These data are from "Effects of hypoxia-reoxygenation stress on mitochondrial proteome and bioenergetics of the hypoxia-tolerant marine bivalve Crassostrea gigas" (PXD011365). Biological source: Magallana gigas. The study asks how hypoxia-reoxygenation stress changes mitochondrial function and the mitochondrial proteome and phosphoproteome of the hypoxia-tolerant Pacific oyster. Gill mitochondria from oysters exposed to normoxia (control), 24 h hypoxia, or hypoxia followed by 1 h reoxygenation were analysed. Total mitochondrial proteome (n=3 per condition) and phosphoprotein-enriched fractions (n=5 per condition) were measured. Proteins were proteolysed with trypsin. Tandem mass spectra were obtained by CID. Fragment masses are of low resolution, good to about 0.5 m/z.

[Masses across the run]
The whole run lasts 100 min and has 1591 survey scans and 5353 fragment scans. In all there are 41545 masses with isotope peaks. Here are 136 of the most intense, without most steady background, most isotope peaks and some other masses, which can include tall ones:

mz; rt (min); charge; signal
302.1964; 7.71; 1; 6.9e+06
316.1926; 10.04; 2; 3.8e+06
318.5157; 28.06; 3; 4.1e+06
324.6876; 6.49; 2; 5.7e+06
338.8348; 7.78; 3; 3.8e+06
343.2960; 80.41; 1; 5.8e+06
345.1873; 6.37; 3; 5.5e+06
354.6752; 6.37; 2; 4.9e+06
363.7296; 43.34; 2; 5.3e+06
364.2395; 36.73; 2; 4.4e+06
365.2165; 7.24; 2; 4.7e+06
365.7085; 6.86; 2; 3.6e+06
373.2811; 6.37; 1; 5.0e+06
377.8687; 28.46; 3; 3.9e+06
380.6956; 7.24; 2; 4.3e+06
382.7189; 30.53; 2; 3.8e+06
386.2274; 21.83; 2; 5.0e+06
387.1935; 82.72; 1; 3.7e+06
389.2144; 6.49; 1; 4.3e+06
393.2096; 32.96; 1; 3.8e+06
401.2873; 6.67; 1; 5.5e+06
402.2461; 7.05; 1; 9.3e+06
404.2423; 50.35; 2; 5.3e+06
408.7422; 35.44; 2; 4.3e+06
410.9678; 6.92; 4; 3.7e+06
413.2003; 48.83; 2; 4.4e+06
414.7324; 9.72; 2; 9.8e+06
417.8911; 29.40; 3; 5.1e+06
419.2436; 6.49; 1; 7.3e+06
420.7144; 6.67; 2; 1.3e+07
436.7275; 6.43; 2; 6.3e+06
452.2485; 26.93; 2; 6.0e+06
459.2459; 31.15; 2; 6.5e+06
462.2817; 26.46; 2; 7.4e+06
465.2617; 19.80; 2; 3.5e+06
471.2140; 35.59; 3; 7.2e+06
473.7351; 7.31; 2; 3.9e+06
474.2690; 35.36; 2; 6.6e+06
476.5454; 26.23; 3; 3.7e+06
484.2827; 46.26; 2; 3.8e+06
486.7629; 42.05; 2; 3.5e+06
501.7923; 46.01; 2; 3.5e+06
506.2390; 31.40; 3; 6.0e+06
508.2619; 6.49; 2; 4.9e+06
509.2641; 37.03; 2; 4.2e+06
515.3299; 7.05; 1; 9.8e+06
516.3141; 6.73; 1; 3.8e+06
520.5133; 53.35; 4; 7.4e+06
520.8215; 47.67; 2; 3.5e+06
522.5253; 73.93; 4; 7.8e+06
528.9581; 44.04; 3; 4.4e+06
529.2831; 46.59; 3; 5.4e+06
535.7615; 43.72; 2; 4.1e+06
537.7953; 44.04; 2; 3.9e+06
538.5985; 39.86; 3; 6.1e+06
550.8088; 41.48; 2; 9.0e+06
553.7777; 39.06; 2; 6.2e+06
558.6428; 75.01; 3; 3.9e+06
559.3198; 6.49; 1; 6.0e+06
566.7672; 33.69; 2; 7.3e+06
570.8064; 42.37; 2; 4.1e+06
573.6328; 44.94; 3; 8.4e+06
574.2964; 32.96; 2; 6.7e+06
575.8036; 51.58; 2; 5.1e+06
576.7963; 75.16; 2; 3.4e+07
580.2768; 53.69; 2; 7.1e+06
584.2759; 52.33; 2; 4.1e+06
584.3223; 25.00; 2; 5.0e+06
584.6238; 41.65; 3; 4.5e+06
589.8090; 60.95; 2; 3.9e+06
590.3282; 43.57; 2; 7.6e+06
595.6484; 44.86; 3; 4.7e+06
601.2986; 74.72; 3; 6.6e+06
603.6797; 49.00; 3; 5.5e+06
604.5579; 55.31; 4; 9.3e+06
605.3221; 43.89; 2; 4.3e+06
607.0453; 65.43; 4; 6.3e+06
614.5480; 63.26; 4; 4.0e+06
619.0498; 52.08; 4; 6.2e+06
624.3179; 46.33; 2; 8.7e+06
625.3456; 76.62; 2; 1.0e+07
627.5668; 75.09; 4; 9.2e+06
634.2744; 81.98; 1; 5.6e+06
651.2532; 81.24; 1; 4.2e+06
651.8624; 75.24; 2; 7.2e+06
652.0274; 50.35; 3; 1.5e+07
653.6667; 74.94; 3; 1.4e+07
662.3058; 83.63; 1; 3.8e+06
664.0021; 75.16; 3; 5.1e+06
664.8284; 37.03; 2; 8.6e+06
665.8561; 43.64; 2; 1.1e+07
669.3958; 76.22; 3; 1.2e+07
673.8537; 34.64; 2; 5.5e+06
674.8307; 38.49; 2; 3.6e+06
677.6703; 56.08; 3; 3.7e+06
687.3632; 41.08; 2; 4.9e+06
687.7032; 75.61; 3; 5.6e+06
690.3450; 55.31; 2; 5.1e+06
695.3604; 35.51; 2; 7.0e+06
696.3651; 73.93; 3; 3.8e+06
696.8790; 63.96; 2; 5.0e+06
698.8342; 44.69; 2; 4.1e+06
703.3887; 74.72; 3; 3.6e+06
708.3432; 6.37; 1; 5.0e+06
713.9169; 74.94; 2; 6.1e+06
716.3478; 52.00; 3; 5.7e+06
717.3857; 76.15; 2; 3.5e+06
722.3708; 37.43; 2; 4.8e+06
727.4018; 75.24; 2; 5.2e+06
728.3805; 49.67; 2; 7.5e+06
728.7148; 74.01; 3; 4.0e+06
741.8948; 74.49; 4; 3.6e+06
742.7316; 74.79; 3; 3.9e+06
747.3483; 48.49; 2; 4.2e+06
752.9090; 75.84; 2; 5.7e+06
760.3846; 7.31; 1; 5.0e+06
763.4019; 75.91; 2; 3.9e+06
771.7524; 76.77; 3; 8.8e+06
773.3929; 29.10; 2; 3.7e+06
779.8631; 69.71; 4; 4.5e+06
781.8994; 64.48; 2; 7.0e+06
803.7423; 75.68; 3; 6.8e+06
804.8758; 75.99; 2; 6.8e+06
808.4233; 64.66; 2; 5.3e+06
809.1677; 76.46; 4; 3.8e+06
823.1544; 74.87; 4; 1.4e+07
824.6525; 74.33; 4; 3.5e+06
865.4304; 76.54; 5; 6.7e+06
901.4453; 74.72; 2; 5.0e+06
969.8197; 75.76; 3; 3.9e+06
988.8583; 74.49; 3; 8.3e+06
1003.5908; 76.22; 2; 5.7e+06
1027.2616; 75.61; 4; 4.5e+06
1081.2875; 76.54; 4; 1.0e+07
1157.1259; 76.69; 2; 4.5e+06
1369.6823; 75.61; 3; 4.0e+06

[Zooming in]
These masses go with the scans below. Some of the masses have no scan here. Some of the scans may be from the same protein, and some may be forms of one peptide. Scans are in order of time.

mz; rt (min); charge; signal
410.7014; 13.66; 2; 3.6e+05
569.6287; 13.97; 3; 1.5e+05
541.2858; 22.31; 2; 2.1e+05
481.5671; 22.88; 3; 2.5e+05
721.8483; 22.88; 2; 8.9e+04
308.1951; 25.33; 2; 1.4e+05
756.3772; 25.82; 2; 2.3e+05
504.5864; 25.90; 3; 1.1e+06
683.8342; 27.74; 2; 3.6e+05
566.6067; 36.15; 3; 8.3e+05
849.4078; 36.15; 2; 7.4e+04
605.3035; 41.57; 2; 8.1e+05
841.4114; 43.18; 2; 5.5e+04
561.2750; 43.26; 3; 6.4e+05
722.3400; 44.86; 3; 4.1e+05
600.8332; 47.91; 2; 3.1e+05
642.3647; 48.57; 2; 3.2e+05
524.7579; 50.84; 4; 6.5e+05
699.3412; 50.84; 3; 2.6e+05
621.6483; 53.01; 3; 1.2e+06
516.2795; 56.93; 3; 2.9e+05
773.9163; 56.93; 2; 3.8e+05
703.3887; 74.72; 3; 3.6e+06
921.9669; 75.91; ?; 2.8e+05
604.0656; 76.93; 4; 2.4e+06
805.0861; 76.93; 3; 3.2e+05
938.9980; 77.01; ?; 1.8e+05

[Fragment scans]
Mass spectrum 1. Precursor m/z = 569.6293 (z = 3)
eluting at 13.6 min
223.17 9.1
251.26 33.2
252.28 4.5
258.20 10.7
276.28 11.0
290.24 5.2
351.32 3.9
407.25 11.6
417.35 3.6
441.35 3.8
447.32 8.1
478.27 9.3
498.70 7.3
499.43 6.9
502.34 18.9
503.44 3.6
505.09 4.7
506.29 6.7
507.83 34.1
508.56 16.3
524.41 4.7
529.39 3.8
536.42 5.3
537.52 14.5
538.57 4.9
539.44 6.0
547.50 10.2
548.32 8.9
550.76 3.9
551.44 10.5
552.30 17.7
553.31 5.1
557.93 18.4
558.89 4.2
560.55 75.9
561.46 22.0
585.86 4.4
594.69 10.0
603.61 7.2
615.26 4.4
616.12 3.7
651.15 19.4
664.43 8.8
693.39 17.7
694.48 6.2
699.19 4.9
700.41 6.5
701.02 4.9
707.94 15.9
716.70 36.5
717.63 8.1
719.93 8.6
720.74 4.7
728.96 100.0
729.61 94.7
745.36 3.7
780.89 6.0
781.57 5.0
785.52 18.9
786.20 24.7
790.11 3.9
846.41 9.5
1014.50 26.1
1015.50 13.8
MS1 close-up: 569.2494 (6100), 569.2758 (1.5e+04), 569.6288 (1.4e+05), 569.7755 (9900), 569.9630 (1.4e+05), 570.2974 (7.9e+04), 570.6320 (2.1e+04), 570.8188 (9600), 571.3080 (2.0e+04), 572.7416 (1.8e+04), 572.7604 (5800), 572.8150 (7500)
ID: HLGVASKPATNEPEEK (firm, 99%)
Protein: CARD domain-containing protein (A0A8W8LDB1, Magallana gigas)
Interpreted peaks: 276.28 (y2), 502.34 (y4), 745.36 (y6), 846.41 (y7), 1014.50 (y9), 507.83 (y9^2+), 615.26 (y11^2+), 651.15 (y12^2+), 700.41 (y13^2+), 728.96 (y14^2+), 785.52 (y15^2+), 251.26 (b2), 407.25 (b4), 478.27 (b5), 693.39 (b7), 603.61 (b12^2+), 716.70 (b14^2+), 780.89 (b15^2+), 258.20 (y2-H2O), 719.93 (y14-H2O^2+), 290.24 (b3-H2O), 547.50 (b6-H2O), 223.17 (a2), 503.44 (y4 13C), 694.48 (b7 13C), 1015.50 (y9 13C)

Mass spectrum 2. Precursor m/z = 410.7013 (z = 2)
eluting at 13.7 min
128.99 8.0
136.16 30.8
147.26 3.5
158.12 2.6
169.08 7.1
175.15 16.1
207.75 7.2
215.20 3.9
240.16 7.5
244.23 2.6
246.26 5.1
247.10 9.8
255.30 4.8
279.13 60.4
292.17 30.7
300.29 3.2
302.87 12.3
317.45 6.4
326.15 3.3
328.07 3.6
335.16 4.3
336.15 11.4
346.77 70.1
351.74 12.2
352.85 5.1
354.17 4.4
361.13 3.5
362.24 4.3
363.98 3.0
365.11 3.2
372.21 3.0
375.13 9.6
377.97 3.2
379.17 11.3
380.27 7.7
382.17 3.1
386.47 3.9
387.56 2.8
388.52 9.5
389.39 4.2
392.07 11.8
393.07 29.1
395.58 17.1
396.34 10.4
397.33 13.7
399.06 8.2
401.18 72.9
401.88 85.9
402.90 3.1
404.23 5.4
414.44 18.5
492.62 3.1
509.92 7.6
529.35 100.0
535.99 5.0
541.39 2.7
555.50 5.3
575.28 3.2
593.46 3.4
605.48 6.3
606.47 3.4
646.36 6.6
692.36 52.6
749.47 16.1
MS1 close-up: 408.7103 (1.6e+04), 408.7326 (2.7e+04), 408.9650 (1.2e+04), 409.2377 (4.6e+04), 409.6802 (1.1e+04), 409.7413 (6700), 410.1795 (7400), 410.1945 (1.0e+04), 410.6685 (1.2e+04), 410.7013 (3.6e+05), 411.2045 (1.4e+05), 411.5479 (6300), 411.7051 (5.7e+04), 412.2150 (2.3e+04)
ID: AGYDPAAR (firm, 99%)
Protein: CARD domain-containing protein (A0A8W8LDB1, Magallana gigas)
Interpreted peaks: 175.15 (y1), 246.26 (y2), 414.44 (y4), 529.35 (y5), 692.36 (y6), 346.77 (y6^2+), 749.47 (y7), 375.13 (y7^2+), 128.99 (b2), 292.17 (b3), 575.28 (b6), 646.36 (b7), 158.12 (y1-NH3), 300.29 (y3-NH3), 397.33 (y4-NH3), 379.17 (a4), 401.88 (p-H2O^2+), 136.16 (immonium Y)

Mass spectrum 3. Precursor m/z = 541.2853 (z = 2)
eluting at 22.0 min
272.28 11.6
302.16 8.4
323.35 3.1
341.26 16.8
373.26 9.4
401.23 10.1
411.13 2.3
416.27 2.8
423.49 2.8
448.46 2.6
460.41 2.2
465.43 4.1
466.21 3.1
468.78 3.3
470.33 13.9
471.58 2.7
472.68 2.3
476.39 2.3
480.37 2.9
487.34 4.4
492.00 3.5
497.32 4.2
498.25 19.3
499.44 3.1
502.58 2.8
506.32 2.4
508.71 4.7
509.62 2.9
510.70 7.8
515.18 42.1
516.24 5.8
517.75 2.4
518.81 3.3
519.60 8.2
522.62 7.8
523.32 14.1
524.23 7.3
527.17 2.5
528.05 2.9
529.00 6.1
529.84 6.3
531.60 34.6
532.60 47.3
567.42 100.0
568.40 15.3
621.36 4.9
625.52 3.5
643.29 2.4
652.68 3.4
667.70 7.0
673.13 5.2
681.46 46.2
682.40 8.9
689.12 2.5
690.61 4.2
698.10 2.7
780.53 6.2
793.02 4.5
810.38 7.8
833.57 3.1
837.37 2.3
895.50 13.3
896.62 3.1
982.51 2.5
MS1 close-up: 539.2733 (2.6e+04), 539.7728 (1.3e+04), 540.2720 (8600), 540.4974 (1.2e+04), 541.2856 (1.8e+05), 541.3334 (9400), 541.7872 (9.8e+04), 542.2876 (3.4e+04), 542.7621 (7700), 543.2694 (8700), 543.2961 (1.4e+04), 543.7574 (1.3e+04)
ID: VSDVNPPTPR (firm, 99%)
Protein: Metabotropic glutamate receptor 2 (CGI_10007225, K1QQK5, Magallana gigas)
Interpreted peaks: 272.28 (y2), 373.26 (y3), 470.33 (y4), 567.42 (y5), 681.46 (y6), 341.26 (y6^2+), 780.53 (y7), 895.50 (y8), 982.51 (y9), 302.16 (b3), 401.23 (b4), 515.18 (b5), 810.38 (b8), 497.32 (b5-H2O), 498.25 (b5-NH3), 532.60 (p-H2O^2+), 499.44 (b5-NH3 13C), 516.24 (b5 13C), 568.40 (y5 13C), 682.40 (y6 13C), 896.62 (y8 13C)

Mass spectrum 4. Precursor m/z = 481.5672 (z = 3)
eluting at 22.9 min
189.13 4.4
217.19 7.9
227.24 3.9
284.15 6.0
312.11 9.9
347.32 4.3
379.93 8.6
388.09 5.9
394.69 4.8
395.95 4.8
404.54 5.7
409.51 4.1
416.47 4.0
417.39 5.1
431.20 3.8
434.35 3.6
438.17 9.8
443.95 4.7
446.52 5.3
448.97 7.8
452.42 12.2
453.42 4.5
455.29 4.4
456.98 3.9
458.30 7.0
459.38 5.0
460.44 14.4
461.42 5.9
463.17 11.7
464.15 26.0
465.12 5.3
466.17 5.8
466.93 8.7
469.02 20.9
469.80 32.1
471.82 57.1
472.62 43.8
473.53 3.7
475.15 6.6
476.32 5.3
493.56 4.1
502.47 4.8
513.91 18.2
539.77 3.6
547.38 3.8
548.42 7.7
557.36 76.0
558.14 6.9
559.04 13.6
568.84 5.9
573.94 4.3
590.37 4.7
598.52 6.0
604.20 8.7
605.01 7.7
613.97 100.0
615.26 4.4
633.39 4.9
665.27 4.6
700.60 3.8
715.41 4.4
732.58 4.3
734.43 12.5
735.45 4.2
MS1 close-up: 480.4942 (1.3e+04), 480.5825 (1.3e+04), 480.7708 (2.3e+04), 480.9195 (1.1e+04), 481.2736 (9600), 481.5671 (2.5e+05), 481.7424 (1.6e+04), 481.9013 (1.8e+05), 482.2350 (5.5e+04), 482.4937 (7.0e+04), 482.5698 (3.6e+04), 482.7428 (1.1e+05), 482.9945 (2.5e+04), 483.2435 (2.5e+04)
ID: DTISVHQDAETAR (firm, 99%)
Protein: CARD domain-containing protein (A0A8W8LDB1, Magallana gigas)
Interpreted peaks: 347.32 (y3), 547.38 (y5), 464.15 (y8^2+), 513.91 (y9^2+), 557.36 (y10^2+), 613.97 (y11^2+), 217.19 (b2), 312.11 (b3-H2O), 189.13 (a2)

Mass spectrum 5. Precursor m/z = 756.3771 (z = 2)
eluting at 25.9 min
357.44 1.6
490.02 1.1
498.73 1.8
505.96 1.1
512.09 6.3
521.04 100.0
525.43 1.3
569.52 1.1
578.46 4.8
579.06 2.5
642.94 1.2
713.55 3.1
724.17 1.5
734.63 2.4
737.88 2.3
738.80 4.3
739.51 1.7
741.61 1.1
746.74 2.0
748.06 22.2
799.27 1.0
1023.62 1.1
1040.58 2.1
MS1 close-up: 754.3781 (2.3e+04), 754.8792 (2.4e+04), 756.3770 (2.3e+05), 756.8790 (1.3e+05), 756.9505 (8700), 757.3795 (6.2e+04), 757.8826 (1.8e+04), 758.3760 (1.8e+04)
ID: NIEDPTETSPRPR (firm, 99%)
Protein: EGF-like domain-containing protein (A0A8W8MS51, Magallana gigas)
Interpreted peaks: 525.43 (y4), 713.55 (y6), 1040.58 (y9), 521.04 (y9^2+), 578.46 (y10^2+), 512.09 (y9-H2O^2+)

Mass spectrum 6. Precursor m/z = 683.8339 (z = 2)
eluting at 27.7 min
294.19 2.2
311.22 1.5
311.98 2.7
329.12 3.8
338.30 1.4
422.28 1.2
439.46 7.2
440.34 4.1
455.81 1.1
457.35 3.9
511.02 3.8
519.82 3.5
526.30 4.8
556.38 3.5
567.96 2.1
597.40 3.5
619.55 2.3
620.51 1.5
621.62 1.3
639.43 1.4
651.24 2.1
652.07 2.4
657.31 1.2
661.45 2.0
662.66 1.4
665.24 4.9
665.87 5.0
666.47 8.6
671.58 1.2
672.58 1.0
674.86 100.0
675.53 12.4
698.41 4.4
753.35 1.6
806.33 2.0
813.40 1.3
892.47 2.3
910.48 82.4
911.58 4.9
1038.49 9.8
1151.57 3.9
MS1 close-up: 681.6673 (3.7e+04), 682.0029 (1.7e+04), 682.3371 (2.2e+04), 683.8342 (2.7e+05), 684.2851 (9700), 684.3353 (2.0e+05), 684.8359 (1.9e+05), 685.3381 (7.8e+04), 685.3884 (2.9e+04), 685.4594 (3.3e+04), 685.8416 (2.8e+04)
ID: QSIQPDTASTYR (firm, 99%)
Protein: Protocadherin Fat 4 (CGI_10011029, K1QB61, Magallana gigas)
Interpreted peaks: 338.30 (y2), 597.40 (y5), 698.41 (y6), 910.48 (y8), 1038.49 (y9), 519.82 (y9^2+), 1151.57 (y10), 329.12 (b3), 457.35 (b4), 892.47 (y8-H2O), 311.22 (b3-H2O), 651.24 (b6-H2O), 753.35 (b7-NH3), 674.86 (p-H2O^2+)

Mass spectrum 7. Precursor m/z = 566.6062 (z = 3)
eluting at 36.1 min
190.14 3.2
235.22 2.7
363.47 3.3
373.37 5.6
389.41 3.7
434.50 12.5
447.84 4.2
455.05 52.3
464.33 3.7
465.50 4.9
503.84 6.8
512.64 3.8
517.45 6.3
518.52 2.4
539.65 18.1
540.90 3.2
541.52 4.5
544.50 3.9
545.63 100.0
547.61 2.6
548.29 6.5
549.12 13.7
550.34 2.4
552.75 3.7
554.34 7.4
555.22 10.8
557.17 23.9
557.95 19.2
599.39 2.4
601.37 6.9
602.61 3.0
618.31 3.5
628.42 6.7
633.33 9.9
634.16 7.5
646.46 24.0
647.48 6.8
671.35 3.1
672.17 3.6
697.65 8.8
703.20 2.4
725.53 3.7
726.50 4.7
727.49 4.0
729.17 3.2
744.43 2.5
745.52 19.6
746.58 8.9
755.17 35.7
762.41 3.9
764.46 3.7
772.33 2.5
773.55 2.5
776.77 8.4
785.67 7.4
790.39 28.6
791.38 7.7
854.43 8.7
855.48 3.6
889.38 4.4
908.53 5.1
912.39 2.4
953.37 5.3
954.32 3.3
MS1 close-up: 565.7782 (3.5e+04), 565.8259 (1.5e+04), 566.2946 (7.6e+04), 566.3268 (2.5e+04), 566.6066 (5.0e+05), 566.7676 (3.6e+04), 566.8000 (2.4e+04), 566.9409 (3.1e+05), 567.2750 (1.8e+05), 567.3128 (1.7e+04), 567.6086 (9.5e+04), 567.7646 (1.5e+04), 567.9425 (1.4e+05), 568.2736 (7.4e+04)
ID: (ac)-M(ox)DKGQGDYVEKLEK (firm, 99%)
Protein: CARD domain-containing protein (A0A8W8LDB1, Magallana gigas)
Interpreted peaks: 389.41 (y3), 517.45 (y4), 646.46 (y5), 745.52 (y6), 908.53 (y7), 455.05 (y7^2+), 633.33 (y11^2+), 697.65 (y12^2+), 755.17 (y13^2+), 190.14 (b1), 618.31 (b5), 790.39 (b7), 953.37 (b8), 776.77 (b13^2+), 628.42 (y5-H2O), 518.52 (y4 13C), 647.48 (y5 13C), 746.58 (y6 13C), 791.38 (b7 13C), 954.32 (b8 13C)

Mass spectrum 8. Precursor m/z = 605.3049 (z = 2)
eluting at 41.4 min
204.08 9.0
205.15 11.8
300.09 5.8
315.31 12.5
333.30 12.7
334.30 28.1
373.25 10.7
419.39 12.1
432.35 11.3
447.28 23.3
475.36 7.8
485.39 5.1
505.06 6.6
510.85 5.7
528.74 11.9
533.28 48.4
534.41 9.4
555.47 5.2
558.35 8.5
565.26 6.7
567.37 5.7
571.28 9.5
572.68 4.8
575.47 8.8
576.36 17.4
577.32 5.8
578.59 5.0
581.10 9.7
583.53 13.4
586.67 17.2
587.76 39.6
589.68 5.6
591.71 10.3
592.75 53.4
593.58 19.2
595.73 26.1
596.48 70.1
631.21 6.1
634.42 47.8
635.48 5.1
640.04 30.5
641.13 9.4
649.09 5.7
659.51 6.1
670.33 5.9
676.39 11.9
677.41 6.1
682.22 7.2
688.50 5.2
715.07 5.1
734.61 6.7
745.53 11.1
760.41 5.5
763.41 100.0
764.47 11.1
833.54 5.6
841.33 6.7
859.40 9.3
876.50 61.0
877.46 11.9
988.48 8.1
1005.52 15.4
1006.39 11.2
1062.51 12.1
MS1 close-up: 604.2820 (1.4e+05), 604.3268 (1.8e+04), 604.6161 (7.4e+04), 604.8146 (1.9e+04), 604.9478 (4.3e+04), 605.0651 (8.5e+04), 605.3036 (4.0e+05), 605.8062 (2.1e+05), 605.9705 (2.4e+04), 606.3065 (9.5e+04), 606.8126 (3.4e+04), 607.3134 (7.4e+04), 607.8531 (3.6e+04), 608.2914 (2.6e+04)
ID: FGEIETTVEGK (firm, 99%)
Protein: CARD domain-containing protein (A0A8W8LDB1, Magallana gigas)
Interpreted peaks: 204.08 (y2), 333.30 (y3), 432.35 (y4), 533.28 (y5), 634.42 (y6), 763.41 (y7), 876.50 (y8), 1005.52 (y9), 1062.51 (y10), 205.15 (b2), 334.30 (b3), 447.28 (b4), 576.36 (b5), 677.41 (b6), 315.31 (y3-H2O), 558.35 (b5-H2O), 760.41 (b7-H2O), 988.48 (b9-H2O), 859.40 (b8-H2O or y8-NH3), 596.48 (p-H2O^2+), 534.41 (y5 13C), 577.32 (b5 13C), 635.48 (y6 13C), 764.47 (y7 13C), 1006.39 (y9 13C)

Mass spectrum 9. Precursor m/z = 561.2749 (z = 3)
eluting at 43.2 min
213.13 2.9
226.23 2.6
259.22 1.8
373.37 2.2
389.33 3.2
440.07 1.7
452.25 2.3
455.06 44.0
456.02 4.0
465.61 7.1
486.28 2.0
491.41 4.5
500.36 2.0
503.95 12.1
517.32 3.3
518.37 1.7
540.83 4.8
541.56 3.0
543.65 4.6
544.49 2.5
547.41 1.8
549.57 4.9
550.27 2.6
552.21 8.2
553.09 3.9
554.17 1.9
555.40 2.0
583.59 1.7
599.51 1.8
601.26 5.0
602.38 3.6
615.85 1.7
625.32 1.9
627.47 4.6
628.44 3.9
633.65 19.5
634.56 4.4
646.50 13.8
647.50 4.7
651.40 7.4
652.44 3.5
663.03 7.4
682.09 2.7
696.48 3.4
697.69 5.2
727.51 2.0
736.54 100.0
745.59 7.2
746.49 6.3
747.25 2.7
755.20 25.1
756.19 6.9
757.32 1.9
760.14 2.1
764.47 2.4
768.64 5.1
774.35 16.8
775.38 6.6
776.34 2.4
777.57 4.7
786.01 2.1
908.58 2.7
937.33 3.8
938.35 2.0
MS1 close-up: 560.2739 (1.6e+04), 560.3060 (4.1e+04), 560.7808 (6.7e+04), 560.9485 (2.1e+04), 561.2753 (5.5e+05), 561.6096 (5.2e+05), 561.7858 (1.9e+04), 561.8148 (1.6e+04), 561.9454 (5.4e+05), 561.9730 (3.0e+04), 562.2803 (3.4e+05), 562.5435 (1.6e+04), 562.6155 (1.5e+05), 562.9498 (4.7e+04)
Relative to scan 7, this peptide measures about 15.99 Da lighter. Shared peaks include scan 7's y4, y5, y6, y7, y7^2+, y11^2+, y12^2+ and y13^2+. Moved by the same mass, divided by the ion's charge: that scan's b7 to 774.35, b8 to 937.33, b13^2+ to 768.64.
ID: (ac)-MDKGQGDYVEKLEK (firm, 99%)
Protein: CARD domain-containing protein (A0A8W8LDB1, Magallana gigas)
Interpreted peaks: 517.32 (y4), 646.50 (y5), 745.59 (y6), 908.58 (y7), 455.06 (y7^2+), 540.83 (y9^2+), 633.65 (y11^2+), 697.69 (y12^2+), 755.20 (y13^2+), 774.35 (b7), 937.33 (b8), 768.64 (b13^2+), 727.51 (y6-H2O), 503.95 (y13^3+ or y8-NH3^2+), 775.38 (b7 13C), 938.35 (b8 13C)

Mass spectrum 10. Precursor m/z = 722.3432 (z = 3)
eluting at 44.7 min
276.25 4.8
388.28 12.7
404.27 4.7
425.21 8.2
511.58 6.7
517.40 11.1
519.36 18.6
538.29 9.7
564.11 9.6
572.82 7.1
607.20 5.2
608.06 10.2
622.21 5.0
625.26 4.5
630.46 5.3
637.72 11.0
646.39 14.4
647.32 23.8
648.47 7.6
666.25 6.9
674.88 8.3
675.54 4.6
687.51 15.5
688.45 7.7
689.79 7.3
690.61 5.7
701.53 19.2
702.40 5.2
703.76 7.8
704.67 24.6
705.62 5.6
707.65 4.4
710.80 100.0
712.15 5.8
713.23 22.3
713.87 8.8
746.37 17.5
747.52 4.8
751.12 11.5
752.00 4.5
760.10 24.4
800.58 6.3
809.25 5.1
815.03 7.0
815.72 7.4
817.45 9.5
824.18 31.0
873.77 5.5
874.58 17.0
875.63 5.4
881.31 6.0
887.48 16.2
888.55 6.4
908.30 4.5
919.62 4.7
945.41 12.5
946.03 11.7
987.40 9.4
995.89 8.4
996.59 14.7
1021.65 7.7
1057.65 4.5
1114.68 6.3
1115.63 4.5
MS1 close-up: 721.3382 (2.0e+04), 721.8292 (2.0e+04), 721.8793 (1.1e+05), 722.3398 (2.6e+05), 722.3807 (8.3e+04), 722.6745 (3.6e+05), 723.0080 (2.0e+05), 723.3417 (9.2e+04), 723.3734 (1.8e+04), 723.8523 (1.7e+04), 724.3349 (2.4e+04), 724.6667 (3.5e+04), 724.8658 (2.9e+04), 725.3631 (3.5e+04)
ID: QHSDYNSQLAFGAVQDQTR (good, 90%)
Protein: EGF-like domain-containing protein (A0A8W8MS51, Magallana gigas)
Interpreted peaks: 276.25 (y2), 404.27 (y3), 519.36 (y4), 647.32 (y5), 746.37 (y6), 817.45 (y7), 874.58 (y8), 1021.65 (y9), 572.82 (b10^2+), 646.39 (b11^2+), 674.88 (b12^2+), 760.10 (b14^2+), 824.18 (b15^2+), 945.41 (b17^2+), 995.89 (b18^2+), 701.53 (b13-H2O^2+), 751.12 (b14-H2O^2+), 710.80 (y13^2+ or b13^2+), 648.47 (y5 13C), 747.52 (y6 13C), 875.63 (y8 13C)

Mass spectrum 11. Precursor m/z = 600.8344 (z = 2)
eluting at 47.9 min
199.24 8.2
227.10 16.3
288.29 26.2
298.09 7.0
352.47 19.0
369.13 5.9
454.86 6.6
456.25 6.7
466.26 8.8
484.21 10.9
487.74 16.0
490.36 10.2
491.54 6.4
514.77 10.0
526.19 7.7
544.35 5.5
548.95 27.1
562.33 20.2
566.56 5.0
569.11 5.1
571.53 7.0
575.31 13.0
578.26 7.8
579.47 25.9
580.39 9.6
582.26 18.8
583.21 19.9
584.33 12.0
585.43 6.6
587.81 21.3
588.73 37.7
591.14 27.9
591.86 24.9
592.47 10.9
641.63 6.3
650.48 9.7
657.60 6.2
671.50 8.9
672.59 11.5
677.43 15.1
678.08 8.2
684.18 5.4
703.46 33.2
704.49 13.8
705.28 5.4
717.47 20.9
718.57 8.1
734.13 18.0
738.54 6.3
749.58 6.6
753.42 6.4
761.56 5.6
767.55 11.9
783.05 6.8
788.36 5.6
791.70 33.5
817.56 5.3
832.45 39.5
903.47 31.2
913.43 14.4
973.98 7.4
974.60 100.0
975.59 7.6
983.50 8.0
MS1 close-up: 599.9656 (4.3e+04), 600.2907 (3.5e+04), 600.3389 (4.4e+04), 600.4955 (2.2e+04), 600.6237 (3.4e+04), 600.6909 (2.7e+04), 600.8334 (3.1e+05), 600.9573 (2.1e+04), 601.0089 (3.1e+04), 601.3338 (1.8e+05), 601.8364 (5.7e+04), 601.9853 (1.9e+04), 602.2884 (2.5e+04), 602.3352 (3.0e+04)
ID: ILAADINSDLR (firm, 99%)
Protein: Integrin alpha first immunoglubulin-like domain-containing protein (A0A8W8MF58, Magallana gigas)
Interpreted peaks: 288.29 (y2), 490.36 (y4), 717.47 (y6), 832.45 (y7), 903.47 (y8), 974.60 (y9), 487.74 (y9^2+), 544.35 (y10^2+), 227.10 (b2), 298.09 (b3), 369.13 (b4), 484.21 (b5), 913.43 (b9), 466.26 (b5-H2O), 579.47 (b6-H2O), 199.24 (a2), 456.25 (a5), 591.86 (p-H2O^2+), 580.39 (b6-H2O 13C), 718.57 (y6 13C), 975.59 (y9 13C)

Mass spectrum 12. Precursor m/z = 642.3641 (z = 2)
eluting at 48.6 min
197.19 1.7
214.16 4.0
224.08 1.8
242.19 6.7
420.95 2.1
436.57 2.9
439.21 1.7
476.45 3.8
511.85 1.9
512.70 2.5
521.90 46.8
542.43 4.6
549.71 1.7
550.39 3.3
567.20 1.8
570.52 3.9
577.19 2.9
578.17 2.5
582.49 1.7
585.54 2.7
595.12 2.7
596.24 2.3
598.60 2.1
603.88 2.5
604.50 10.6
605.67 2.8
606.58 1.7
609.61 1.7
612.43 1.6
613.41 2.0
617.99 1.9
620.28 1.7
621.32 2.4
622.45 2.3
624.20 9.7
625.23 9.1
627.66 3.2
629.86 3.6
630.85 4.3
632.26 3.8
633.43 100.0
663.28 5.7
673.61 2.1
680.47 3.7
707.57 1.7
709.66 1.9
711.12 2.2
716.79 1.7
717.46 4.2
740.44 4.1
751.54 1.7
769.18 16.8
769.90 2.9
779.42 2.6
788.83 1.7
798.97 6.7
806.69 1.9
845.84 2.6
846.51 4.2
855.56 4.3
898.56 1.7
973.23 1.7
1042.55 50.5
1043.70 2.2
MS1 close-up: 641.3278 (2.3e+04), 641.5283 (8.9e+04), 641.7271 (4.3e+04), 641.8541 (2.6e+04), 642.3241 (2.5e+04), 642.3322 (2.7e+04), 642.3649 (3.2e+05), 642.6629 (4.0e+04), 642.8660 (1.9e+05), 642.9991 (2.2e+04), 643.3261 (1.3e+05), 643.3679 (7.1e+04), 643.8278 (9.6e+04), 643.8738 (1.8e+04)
ID: QIPVEIQSIEK (firm, 99%)
Protein: Plexin domain-containing protein 2 (CGI_10023509, K1R4B8, Magallana gigas)
Interpreted peaks: 476.45 (y4), 604.50 (y5), 717.46 (y6), 846.51 (y7), 1042.55 (y9), 521.90 (y9^2+), 242.19 (b2), 680.47 (b6), 550.39 (b5-NH3), 214.16 (a2), 633.43 (p-H2O^2+), 605.67 (y5 13C), 1043.70 (y9 13C)

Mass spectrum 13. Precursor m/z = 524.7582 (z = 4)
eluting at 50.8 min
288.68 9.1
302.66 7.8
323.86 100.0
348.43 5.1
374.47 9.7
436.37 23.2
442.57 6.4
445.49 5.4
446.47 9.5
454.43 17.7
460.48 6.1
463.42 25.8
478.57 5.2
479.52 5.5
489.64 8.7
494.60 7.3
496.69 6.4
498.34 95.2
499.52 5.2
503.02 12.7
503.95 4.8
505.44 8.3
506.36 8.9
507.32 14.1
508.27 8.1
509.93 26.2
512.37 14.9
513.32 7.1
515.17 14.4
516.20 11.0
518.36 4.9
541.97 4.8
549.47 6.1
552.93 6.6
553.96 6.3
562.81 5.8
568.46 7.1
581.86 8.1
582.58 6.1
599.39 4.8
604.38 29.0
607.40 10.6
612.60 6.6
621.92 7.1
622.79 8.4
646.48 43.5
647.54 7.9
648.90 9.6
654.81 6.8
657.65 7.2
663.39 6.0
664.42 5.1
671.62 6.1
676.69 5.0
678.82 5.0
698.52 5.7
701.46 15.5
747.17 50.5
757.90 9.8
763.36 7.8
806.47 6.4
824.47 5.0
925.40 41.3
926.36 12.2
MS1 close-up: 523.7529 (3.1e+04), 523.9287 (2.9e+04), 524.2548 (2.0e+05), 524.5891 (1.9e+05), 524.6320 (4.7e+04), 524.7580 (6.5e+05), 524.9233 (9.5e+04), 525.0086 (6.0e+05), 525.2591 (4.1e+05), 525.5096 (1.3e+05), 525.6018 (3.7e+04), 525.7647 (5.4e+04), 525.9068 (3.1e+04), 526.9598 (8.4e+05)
ID: NKDFVPVVSHDYIYDER (good, 90%)
Protein: CARD domain-containing protein (A0A8W8LDB1, Magallana gigas)
Interpreted peaks: 599.39 (y9^2+), 648.90 (y10^2+), 698.52 (y11^2+), 747.17 (y12^2+), 498.34 (y12^3+), 505.44 (b4), 604.38 (b5), 757.90 (b13^2+), 701.46 (b6 or b12^2+)

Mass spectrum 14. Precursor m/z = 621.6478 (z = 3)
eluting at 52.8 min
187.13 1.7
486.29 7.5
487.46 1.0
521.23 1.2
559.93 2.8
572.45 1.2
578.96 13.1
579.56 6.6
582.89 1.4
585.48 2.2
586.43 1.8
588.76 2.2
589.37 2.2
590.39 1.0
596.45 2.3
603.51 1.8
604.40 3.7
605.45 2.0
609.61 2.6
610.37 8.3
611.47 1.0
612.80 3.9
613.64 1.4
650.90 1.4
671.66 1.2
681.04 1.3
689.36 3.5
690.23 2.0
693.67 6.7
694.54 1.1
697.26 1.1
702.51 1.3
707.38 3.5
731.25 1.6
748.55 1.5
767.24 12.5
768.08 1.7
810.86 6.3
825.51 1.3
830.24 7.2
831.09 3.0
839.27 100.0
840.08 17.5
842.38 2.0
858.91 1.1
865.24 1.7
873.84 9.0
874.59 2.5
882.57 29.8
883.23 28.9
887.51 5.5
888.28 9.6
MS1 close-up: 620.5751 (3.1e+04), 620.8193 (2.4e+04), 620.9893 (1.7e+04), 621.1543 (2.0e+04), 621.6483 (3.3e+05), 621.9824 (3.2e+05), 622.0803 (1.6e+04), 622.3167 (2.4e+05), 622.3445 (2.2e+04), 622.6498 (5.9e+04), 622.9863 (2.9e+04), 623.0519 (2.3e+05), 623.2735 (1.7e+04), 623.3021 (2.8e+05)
ID: VSGSFNDWKEQVPLEK (firm, 99%)
Protein: 5'-AMP-activated protein kinase subunit beta-1 (A0A8W8HT89, Magallana gigas)
Interpreted peaks: 486.29 (y4), 585.48 (y5), 842.38 (y7), 578.96 (y9^2+), 693.67 (y11^2+), 767.24 (y12^2+), 839.27 (y14^2+), 882.57 (y15^2+), 588.76 (y15^3+), 707.38 (b7), 873.84 (y15-H2O^2+ or y15-NH3^2+), 487.46 (y4 13C)

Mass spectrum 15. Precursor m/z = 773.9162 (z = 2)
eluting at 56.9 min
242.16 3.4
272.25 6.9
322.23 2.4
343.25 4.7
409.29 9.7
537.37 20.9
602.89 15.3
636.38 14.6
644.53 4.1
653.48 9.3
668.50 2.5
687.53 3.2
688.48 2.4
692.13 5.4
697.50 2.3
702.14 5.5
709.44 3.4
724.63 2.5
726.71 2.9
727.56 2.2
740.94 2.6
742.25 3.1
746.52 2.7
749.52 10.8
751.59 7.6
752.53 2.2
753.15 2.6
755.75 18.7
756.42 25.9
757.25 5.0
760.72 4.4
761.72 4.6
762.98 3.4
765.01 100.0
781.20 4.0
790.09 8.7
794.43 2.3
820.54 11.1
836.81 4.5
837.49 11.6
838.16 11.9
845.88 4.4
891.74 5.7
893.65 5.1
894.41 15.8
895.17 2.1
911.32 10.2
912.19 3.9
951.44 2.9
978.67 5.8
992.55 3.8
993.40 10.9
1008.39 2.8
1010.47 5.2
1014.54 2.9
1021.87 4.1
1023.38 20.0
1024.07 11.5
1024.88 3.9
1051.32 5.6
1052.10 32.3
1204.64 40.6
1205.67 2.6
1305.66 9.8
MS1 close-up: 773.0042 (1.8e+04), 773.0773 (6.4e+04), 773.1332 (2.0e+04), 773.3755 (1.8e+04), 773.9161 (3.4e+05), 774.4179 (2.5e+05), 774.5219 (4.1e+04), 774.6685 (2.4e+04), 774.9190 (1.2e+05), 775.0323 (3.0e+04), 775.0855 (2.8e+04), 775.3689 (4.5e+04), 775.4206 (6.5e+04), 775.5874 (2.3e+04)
ID: QLTPESAALVQSFR (firm, 99%)
Protein: EGF-like domain-containing protein (A0A8W8MS51, Magallana gigas)
Interpreted peaks: 322.23 (y2), 409.29 (y3), 537.37 (y4), 636.38 (y5), 749.52 (y6), 820.54 (y7), 978.67 (y9), 1204.64 (y11), 602.89 (y11^2+), 1305.66 (y12), 653.48 (y12^2+), 242.16 (b2), 343.25 (b3), 1010.47 (b10), 709.44 (b7-H2O), 893.65 (b9-H2O), 992.55 (b10-H2O), 765.01 (p-H2O^2+), 1205.67 (y11 13C)

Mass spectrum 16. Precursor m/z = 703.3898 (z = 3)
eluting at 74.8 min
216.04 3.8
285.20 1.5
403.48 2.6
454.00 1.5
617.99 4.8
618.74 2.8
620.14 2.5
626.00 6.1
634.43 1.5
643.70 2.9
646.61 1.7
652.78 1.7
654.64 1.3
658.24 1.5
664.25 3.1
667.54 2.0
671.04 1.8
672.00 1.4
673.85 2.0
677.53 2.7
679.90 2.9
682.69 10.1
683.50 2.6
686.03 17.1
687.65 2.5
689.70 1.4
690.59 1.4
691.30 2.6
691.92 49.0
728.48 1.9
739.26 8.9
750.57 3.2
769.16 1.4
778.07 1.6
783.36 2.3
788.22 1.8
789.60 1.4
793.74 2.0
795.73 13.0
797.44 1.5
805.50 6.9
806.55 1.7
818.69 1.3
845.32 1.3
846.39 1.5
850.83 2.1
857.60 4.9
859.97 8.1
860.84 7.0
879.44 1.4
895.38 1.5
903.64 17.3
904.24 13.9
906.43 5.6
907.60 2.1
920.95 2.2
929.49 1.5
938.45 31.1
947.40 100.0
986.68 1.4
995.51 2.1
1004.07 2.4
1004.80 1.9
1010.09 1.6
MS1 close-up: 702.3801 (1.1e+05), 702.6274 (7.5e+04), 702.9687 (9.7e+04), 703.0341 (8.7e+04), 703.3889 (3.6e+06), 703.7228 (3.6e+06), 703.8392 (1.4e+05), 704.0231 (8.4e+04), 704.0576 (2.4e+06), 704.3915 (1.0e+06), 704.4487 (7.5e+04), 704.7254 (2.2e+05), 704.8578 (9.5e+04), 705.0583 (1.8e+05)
ID: TNSSELLESLKTPTSLLFK (firm, 99%)
Protein: CARD domain-containing protein (A0A8W8LDB1, Magallana gigas)
Interpreted peaks: 805.50 (y7), 906.43 (y8), 617.99 (y11^2+), 682.69 (y12^2+), 739.26 (y13^2+), 795.73 (y14^2+), 859.97 (y15^2+), 903.64 (y16^2+), 947.40 (y17^2+), 1004.07 (y18^2+), 216.04 (b2), 691.92 (b13-H2O^2+), 938.45 (y17-H2O^2+ or y17-NH3^2+), 806.55 (y7 13C), 907.60 (y8 13C)

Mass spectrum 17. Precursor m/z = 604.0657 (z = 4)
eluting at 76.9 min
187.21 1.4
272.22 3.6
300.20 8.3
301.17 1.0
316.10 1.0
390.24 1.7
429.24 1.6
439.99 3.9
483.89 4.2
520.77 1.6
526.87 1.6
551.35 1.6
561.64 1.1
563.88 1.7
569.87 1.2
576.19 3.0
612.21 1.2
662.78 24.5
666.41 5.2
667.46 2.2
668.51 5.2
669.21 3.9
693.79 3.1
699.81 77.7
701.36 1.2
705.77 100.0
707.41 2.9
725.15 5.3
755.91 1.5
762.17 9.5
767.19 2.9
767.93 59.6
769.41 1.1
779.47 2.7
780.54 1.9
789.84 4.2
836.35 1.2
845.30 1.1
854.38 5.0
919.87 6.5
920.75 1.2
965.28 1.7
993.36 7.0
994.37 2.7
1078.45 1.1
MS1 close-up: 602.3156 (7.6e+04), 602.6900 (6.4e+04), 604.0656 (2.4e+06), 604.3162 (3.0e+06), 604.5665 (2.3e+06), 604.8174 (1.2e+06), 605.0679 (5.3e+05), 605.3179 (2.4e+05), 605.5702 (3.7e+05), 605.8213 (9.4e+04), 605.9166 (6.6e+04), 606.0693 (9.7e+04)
ID: IWEFMEELLTKDVIDEFKK (firm, 99%)
Protein: CARD domain-containing protein (A0A8W8LDB1, Magallana gigas)
Interpreted peaks: 666.41 (y5), 779.47 (y6), 668.51 (y11^2+), 725.15 (y12^2+), 662.78 (y16^3+), 705.77 (y17^3+), 300.20 (b2), 429.24 (b3), 576.19 (b4), 707.41 (b5), 272.22 (a2), 667.46 (y5 13C)

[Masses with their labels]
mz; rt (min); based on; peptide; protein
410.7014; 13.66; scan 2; AGYDPAAR; CARD domain-containing protein (A0A8W8LDB1)
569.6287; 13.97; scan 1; HLGVASKPATNEPEEK; CARD domain-containing protein (A0A8W8LDB1)
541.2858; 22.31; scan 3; VSDVNPPTPR; Metabotropic glutamate receptor 2 (K1QQK5)
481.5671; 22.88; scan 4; DTISVHQDAETAR; CARD domain-containing protein (A0A8W8LDB1)
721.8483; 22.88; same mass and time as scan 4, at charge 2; DTISVHQDAETAR; CARD domain-containing protein (A0A8W8LDB1)
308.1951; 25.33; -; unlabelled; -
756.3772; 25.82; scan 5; NIEDPTETSPRPR; EGF-like domain-containing protein (A0A8W8MS51)
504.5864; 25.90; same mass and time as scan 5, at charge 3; NIEDPTETSPRPR; EGF-like domain-containing protein (A0A8W8MS51)
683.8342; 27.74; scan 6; QSIQPDTASTYR; Protocadherin Fat 4 (K1QB61)
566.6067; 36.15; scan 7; (ac)-M(ox)DKGQGDYVEKLEK; CARD domain-containing protein (A0A8W8LDB1)
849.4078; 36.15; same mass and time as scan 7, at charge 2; (ac)-M(ox)DKGQGDYVEKLEK; CARD domain-containing protein (A0A8W8LDB1)
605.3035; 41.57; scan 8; FGEIETTVEGK; CARD domain-containing protein (A0A8W8LDB1)
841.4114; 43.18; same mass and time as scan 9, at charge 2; (ac)-MDKGQGDYVEKLEK; CARD domain-containing protein (A0A8W8LDB1)
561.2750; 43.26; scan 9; (ac)-MDKGQGDYVEKLEK; CARD domain-containing protein (A0A8W8LDB1)
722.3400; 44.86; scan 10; QHSDYNSQLAFGAVQDQTR; EGF-like domain-containing protein (A0A8W8MS51)
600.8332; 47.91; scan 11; ILAADINSDLR; Integrin alpha first immunoglubulin-like domain-containing protein (A0A8W8MF58)
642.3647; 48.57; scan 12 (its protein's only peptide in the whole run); QIPVEIQSIEK; Plexin domain-containing protein 2 (K1R4B8) (rests on one peptide)
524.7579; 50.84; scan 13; NKDFVPVVSHDYIYDER; CARD domain-containing protein (A0A8W8LDB1)
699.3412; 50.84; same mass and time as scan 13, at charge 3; NKDFVPVVSHDYIYDER; CARD domain-containing protein (A0A8W8LDB1)
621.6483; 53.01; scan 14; VSGSFNDWKEQVPLEK; 5'-AMP-activated protein kinase subunit beta-1 (A0A8W8HT89)
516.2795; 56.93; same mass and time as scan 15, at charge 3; QLTPESAALVQSFR; EGF-like domain-containing protein (A0A8W8MS51)
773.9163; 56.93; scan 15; QLTPESAALVQSFR; EGF-like domain-containing protein (A0A8W8MS51)
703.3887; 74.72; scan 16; TNSSELLESLKTPTSLLFK; CARD domain-containing protein (A0A8W8LDB1)
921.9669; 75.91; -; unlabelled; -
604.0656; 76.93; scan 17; IWEFMEELLTKDVIDEFKK; CARD domain-containing protein (A0A8W8LDB1)
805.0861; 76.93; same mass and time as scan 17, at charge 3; IWEFMEELLTKDVIDEFKK; CARD domain-containing protein (A0A8W8LDB1)
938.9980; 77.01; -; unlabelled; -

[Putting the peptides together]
- Scans 1, 2, 4, 7, 8, 9, 13, 16 and 17: 8 peptides of CARD domain-containing protein (A0A8W8LDB1, Magallana gigas). These scans cover residues 1-14, 675-687, 803-827, 861-876, 919-937, 1136-1154 and 1420-1430 of its 1449 residues.
- Scans 5, 10 and 15: 3 peptides of EGF-like domain-containing protein (A0A8W8MS51, Magallana gigas). These scans cover residues 57-70, 1054-1066 and 1174-1192 of its 1472 residues.